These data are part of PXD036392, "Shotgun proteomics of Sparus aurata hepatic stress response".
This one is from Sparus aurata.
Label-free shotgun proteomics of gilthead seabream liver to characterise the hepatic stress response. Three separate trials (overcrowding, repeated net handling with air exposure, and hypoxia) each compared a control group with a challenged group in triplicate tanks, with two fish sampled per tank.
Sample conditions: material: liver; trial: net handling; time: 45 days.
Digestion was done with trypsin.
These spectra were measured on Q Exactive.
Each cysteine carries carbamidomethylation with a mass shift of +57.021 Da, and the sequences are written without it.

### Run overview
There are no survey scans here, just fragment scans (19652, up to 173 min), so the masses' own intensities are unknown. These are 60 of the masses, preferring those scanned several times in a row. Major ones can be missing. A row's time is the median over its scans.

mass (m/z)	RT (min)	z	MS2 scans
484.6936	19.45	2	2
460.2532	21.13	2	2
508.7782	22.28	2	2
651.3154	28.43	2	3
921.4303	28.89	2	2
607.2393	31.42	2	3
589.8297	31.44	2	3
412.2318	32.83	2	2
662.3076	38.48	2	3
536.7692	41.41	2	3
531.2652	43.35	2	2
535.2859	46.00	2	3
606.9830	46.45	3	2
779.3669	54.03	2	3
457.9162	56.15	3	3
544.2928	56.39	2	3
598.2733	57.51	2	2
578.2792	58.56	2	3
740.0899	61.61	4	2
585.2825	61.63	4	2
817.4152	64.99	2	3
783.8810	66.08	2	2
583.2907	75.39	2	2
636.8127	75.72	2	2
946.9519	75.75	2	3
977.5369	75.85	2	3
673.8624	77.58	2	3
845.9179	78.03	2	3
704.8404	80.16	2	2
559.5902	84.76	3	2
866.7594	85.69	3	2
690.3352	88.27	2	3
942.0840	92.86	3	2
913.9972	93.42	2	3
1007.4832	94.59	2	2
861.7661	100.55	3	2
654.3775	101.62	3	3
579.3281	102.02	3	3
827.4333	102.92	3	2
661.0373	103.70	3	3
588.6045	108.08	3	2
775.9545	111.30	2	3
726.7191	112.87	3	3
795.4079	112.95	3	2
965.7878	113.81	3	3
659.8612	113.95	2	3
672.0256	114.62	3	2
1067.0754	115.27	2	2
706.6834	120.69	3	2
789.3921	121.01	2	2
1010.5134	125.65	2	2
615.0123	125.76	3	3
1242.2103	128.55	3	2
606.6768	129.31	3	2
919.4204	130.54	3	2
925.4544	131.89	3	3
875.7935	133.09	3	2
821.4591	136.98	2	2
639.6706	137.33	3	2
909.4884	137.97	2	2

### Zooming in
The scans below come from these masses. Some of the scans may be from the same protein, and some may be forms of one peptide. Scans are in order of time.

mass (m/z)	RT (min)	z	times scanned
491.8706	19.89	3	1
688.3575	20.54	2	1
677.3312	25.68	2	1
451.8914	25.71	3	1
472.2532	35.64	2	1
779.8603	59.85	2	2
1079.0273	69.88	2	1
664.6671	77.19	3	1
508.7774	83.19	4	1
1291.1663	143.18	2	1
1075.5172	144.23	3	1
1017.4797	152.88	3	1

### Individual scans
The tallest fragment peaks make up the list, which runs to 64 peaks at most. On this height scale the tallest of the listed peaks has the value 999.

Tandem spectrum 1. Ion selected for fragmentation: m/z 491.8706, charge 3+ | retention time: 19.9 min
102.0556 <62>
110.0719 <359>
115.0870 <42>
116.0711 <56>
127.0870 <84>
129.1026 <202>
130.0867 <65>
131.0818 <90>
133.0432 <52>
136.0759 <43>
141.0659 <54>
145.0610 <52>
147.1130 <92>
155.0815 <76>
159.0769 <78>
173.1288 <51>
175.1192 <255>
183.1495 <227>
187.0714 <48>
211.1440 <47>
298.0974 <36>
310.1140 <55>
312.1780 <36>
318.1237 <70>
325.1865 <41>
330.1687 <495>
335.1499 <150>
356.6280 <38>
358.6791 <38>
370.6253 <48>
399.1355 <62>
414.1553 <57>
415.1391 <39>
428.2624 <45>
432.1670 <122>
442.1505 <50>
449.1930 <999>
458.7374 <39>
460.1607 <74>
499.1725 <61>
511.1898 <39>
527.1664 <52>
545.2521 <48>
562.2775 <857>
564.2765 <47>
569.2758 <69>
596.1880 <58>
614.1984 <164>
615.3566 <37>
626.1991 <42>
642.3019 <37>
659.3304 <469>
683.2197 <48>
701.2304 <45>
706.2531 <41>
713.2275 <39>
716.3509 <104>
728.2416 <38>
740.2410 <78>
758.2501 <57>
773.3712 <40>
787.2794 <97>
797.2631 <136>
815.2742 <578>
ID: SGCHGDSGGPLNCR
ID confidence: 99%
Lower-ranked matches: -
Identified fragments: y(1) +R 175.1192 | y(2) +C 335.1499 | y(3) +N 449.1930 | y(4) +L 562.2775 | y(5) +P 659.3304 | y(5)^2 330.1687 | y(6) +G 716.3509 | y(6)^2 358.6791 | y(7) +G 773.3712 | b(2) +SG 145.0610 | b(4) +CH 442.1505 | b(5) +G 499.1725 | b(6) +D 614.1984 | b(7) +S 701.2304 | b(8) +G 758.2501 | b(9) +G 815.2742 | y(2)-NH3 318.1237 | y(3)-NH3 432.1670 | y(4)-NH3 545.2521 | y(5)-NH3 642.3019 | b(6)-H2O 596.1880 | b(7)-H2O 683.2197 | b(8)-H2O 740.2410 | b(8)-H2O^2 370.6253 | b(9)-H2O 797.2631 | b(9)-H2O^2 399.1355 | a(4) 414.1553 | a(9) 787.2794 | int GP-CO 127.0870 | int GP 155.0815 | int PL-CO 183.1495 | int PL 211.1440 | int CH 298.0974 | int HGD 310.1140 | int PLN 325.1865 | immonium H 110.0719 | immonium C(cam) 133.0432

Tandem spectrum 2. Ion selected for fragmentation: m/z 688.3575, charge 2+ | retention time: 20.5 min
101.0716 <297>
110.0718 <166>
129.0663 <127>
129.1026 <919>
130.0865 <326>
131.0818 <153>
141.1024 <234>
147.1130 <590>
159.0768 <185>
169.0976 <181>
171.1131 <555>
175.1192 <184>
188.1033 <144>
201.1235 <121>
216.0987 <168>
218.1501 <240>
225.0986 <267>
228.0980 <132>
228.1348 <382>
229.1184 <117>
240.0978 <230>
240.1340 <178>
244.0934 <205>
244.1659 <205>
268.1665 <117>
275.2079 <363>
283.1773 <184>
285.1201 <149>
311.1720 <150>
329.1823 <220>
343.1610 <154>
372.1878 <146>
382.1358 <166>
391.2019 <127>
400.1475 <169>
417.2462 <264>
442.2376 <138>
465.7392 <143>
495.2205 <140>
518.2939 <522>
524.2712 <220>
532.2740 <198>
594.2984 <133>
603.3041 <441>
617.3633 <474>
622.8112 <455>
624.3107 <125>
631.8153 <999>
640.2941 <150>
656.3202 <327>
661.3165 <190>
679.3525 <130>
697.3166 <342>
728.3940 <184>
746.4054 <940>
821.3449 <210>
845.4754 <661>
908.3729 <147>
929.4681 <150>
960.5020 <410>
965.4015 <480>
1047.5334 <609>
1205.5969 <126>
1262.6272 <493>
ID: IGGTSDVEVNEKK
ID confidence: 99%
Lower-ranked matches: -
Identified fragments: y(1) +K 147.1130 | y(2) +K 275.2079 | y(4) +NE 518.2939 | y(5) +V 617.3633 | y(6) +E 746.4054 | y(7) +V 845.4754 | y(8) +D 960.5020 | y(9) +S 1047.5334 | y(9)^2 524.2712 | y(11) +GT 1205.5969 | y(11)^2 603.3041 | y(12) +G 1262.6272 | y(12)^2 631.8153 | b(2) +IG 171.1131 | b(3) +G 228.1348 | b(4) +T 329.1823 | y(1)-H2O 129.1026 | y(1)-NH3 130.0865 | y(6)-H2O 728.3940 | y(11)-H2O^2 594.2984 | y(12)-H2O^2 622.8112 | b(4)-H2O 311.1720 | parent-H2O^2 679.3525 | int GT-CO 131.0818 | int GT 159.0768 | int VE-CO 201.1235 | int GGT 216.0987 | int VE 229.1184 | int NE 244.0934 | int EVN 343.1610 | int NEK 372.1878

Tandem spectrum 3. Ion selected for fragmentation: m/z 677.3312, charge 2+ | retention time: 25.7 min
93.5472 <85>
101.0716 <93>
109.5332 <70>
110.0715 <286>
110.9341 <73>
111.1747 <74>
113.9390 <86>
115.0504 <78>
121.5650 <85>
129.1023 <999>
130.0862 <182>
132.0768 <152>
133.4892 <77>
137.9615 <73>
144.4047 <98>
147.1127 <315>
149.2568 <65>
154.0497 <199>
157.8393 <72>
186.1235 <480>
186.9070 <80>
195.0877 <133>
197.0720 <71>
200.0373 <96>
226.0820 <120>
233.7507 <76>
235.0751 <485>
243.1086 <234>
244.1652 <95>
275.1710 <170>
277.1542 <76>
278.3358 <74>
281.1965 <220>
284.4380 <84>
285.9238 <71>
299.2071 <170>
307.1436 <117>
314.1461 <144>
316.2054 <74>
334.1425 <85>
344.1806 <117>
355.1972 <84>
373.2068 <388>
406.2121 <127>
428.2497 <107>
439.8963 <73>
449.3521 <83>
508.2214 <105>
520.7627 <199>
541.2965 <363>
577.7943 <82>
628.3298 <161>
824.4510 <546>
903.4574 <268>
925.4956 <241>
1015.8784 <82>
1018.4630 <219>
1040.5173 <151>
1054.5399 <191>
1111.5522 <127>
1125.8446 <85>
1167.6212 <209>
ID: NQAHGPLTEMGAK
ID confidence: 99%
Lower-ranked matches: -
Identified fragments: y(1) +K 147.1127 | y(3) +GA 275.1710 | y(4) +M 406.2121 | y(9) 903.4574 | y(10) +H 1040.5173 | y(10)^2 520.7627 | y(11) +A 1111.5522 | b(2) +NQ 243.1086 | b(3) +A 314.1461 | b(5) +HG 508.2214 | y(1)-H2O 129.1023 | y(1)-NH3 130.0862 | b(2)-NH3 226.0820 | int LTE 344.1806 | immonium Q 101.0716 | immonium H 110.0715

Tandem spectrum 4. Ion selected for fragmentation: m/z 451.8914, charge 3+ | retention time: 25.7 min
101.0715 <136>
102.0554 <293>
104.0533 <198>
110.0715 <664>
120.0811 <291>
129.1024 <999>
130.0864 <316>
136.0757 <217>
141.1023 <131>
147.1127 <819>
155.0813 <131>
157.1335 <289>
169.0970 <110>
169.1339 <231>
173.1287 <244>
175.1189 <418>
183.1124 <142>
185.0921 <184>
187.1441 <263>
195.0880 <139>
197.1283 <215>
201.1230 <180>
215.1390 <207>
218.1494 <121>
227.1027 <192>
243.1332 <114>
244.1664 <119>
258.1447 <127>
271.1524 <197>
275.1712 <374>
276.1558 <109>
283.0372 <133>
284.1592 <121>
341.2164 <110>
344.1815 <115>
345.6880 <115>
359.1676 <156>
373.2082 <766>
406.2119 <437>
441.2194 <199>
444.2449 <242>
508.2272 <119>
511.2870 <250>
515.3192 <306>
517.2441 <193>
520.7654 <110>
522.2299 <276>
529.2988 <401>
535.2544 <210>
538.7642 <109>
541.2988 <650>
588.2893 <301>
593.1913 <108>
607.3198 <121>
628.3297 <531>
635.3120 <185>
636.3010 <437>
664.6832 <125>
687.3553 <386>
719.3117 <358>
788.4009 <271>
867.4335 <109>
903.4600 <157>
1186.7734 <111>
Same neutral mass as scan 3, at another charge and at about the same time. Shared peaks include that scan's b(5), y(1), y(3), y(4), y(9) and y(10)^2.
ID: NQAHGPLTEMGAK
ID confidence: 99%
Lower-ranked matches: -
Identified fragments: y(1) +K 147.1127 | y(2) +A 218.1494 | y(3) +G 275.1712 | y(4) +M 406.2119 | y(5) +E 535.2544 | y(6) +T 636.3010 | y(9) +GPL 903.4600 | y(10)^2 +H 520.7654 | b(5) 508.2272 | y(1)-H2O 129.1024 | y(1)-NH3 130.0864 | y(2)-NH3 201.1230 | y(3)-NH3 258.1447 | y(5)-H2O 517.2441 | int LTE 344.1815 | immonium Q 101.0715 | immonium E 102.0554 | immonium M 104.0533 | immonium H 110.0715
Another precursor seems to contribute: GKLETPVSPAPEK, charge 3, m/z 451.59; its peaks: y(2) 276.1558 | y(3) 373.2082 | y(4) 444.2449 | b(5) 529.2988 | y(5) 541.2988 | y(6) 628.3297

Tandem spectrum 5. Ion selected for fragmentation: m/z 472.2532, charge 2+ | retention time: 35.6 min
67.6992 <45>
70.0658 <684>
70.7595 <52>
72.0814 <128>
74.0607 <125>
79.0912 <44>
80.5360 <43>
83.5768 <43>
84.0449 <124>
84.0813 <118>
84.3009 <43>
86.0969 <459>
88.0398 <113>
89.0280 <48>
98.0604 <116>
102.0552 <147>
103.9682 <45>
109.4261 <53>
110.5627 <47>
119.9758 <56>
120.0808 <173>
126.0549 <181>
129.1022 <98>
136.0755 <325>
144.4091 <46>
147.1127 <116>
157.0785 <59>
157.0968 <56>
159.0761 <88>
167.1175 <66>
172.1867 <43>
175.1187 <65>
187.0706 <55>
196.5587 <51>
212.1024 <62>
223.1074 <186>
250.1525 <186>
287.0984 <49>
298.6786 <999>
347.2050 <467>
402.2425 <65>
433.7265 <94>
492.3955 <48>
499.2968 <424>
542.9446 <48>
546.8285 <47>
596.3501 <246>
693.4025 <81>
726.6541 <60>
ID: YSPPPIGGR
ID confidence: 75%
Lower-ranked matches: -
Identified fragments: y(1) +R 175.1187 | y(4) +IGG 402.2425 | y(5) +P 499.2968 | y(5)^2 250.1525 | y(6) +P 596.3501 | y(6)^2 298.6786 | y(7) +P 693.4025 | y(7)^2 347.2050 | a(2) 223.1074 | immonium P 70.0658 | immonium L/I 86.0969 | immonium Y 136.0755

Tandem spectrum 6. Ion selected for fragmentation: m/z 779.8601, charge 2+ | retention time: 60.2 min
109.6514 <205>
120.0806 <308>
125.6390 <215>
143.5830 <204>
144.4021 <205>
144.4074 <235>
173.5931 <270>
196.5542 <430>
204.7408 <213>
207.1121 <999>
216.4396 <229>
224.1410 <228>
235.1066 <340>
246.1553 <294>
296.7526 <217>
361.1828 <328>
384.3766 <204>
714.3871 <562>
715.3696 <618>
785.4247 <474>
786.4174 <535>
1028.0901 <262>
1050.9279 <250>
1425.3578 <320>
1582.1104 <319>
ID: SFSSNSYAGPSIN(deam)AR
ID confidence: 55%
Lower-ranked matches: SFSSN(deam)SYAGPSINAR 25%
Localization is not certain.
Identified fragments (best match): y(2) +AR 246.1553 | y(3) +N(deam) 361.1828 | y(7) 715.3696 | y(8) +A 786.4174 | b(2) +SF 235.1066 | a(2) 207.1121 | immonium F 120.0806

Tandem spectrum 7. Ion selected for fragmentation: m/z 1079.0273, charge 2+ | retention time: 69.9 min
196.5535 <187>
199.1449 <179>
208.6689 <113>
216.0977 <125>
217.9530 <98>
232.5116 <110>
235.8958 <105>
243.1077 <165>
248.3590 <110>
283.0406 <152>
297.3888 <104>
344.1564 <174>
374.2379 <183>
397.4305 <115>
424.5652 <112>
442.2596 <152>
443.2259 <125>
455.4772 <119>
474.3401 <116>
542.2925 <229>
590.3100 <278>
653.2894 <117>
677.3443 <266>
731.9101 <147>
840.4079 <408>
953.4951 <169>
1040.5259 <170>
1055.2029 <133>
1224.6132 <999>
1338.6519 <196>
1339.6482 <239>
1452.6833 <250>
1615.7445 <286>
ID: VVTNQYNNPSSLYSSENIK
ID confidence: 99%
Lower-ranked matches: -
Identified fragments: y(3) +NIK 374.2379 | y(5) +SE 590.3100 | y(6) +S 677.3443 | y(7) +Y 840.4079 | y(8) +L 953.4951 | y(9) +S 1040.5259 | y(11) +PS 1224.6132 | y(12) +N 1338.6519 | y(13) +N 1452.6833 | y(14) +Y 1615.7445 | b(2) +VV 199.1449 | b(5) +TNQ 542.2925 | int TN 216.0977 | int NQ 243.1077 | int TNQ 344.1564 | int VTNQ 443.2259 | y(12)+i 1339.6482

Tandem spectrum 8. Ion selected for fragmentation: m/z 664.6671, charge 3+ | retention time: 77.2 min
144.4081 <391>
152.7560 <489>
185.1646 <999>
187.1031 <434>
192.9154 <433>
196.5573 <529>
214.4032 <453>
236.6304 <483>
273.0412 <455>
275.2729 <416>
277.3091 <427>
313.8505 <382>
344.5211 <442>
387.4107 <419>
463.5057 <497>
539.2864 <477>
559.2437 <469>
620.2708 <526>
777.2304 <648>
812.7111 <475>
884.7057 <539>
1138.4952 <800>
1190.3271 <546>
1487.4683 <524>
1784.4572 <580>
ID: VLQGILETGDCDKPSGFR
ID confidence: 60%
Lower-ranked matches: -
Identified fragments: y(10) 1138.4952 | y(11)^2 +T 620.2708 | a(2) 185.1646

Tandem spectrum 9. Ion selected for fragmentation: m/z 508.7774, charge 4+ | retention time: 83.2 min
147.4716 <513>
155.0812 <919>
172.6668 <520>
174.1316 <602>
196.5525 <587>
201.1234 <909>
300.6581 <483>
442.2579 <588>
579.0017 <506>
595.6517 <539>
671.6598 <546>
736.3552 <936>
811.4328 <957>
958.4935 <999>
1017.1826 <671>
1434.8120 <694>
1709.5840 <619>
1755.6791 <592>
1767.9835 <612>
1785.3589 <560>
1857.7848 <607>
ID: GPSLVVHTSVPFGVEHLEK
ID confidence: 60%
Lower-ranked matches: -
Identified fragments: y(7) 811.4328 | y(8) +F 958.4935 | b(2) +GP 155.0812

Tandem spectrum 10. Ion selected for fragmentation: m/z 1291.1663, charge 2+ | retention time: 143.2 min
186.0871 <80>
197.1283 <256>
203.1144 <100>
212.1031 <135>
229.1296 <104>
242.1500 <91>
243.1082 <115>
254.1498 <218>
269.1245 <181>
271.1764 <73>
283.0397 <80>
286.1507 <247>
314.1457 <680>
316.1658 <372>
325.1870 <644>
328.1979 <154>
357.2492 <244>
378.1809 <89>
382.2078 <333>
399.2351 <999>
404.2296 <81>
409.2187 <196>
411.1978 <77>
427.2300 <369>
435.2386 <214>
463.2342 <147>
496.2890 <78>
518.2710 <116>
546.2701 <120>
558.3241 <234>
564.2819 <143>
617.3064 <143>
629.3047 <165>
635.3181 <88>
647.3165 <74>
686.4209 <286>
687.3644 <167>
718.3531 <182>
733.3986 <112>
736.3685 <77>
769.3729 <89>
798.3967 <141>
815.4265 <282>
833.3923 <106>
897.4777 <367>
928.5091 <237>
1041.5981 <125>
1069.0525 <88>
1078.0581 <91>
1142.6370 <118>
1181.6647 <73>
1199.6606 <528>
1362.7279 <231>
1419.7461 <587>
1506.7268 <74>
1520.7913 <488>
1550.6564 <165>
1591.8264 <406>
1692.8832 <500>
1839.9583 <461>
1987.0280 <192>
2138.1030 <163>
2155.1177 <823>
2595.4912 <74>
ID: AGGAGIPAFFTATGYGTLIQEGGSPIK
ID confidence: 99%
Lower-ranked matches: -
Identified fragments: y(3) +PIK 357.2492 | y(6) +GGS 558.3241 | y(7) +E 687.3644 | y(8) +Q 815.4265 | y(9) +I 928.5091 | y(10) +L 1041.5981 | y(11) +T 1142.6370 | y(12) +G 1199.6606 | y(13) +Y 1362.7279 | y(14) +G 1419.7461 | y(15) +T 1520.7913 | y(16) +A 1591.8264 | y(17) +T 1692.8832 | y(18) +F 1839.9583 | y(19) +F 1987.0280 | y(21) +PA 2155.1177 | y(21)^2 1078.0581 | b(3) +AGG 186.0871 | b(5) +AG 314.1457 | b(6) +I 427.2300 | y(8)-NH3 798.3967 | y(12)-H2O 1181.6647 | y(21)-H2O^2 1069.0525 | b(6)-H2O 409.2187 | a(5) 286.1507 | a(6) 399.2351 | int IQ 242.1500 | int GGAG 243.1082 | int PAF 316.1658 | int PAFF 463.2342 | int PAFFT 564.2819 | int PAFFTA 635.3181

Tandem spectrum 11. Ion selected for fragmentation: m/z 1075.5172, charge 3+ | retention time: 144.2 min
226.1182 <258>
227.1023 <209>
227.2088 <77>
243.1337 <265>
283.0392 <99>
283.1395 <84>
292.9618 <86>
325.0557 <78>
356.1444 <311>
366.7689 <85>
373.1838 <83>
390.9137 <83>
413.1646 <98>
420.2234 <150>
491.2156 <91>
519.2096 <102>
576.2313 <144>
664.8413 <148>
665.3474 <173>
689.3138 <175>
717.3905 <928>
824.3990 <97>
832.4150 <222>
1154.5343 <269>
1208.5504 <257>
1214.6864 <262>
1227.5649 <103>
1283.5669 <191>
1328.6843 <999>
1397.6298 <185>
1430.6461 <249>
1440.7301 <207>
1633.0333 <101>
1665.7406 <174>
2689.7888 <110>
ID: NFDGVFQETAVPEEYGIPANTLDPSISWK
ID confidence: 60%
Lower-ranked matches: -
Identified fragments: y(3) +SWK 420.2234 | y(6) +PSI 717.3905 | y(7) +D 832.4150 | y(12) 1328.6843 | y(12)^2 664.8413 | b(11) 1208.5504 | int PAN 283.1395 | int PEE 356.1444 | int PEEY 519.2096 | int PEEYG 576.2313 | int PEEYGI 689.3138 | y(12)^2+i 665.3474

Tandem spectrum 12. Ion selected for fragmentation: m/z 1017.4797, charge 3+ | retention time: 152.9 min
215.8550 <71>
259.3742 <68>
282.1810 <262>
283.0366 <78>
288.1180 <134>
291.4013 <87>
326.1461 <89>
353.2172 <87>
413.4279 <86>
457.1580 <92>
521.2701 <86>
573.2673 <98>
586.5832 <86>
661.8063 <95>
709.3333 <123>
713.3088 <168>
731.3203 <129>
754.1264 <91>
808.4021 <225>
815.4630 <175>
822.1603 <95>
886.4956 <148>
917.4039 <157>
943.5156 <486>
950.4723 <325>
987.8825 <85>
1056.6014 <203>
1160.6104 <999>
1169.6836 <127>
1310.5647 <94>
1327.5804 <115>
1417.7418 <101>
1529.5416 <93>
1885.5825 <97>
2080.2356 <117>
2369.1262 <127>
ID: NASTEDLWDCLEQASGLPIAAVMGSWTK
ID confidence: 90%
Lower-ranked matches: -
Identified fragments: y(4) 521.2701 | y(6) +MG 709.3333 | y(7) +V 808.4021 | y(9) +AA 950.4723 | y(11) +PI 1160.6104 | y(14) +SGL 1417.7418 | b(7) 731.3203 | b(8) +W 917.4039 | b(7)-H2O 713.3088 | int PIA 282.1810 | int PIAA 353.2172

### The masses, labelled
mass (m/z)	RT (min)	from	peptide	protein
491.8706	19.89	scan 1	SGCHGDSGGPLNCR	Proproteinase E-like (A0A671WL09)
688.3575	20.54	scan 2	IGGTSDVEVNEKK	HSPD1
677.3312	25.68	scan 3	NQAHGPLTEMGAK	si:dkey-91i10.3
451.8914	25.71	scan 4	NQAHGPLTEMGAK	si:dkey-91i10.3
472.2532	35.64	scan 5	YSPPPIGGR (uncertain)	-
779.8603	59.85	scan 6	SFSSNSYAGPSIN(deam)AR (site uncertain)	Cytoskeletal type II keratin 8 (A0A1S6JYS2)
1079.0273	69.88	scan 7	VVTNQYNNPSSLYSSENIK	PDLIM1
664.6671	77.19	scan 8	VLQGILETGDCDKPSGFR (uncertain)	PDLIM1, if the peptide is right
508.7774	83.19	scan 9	GPSLVVHTSVPFGVEHLEK (uncertain)	RNLS, if the peptide is right
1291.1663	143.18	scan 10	AGGAGIPAFFTATGYGTLIQEGGSPIK	OXCT2
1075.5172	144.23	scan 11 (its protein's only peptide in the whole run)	NFDGVFQETAVPEEYGIPANTLDPSISWK (uncertain)	HAO2, if the peptide is right (rests on one peptide)
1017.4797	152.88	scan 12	NASTEDLWDCLEQASGLPIAAVMGSWTK	NPEPPS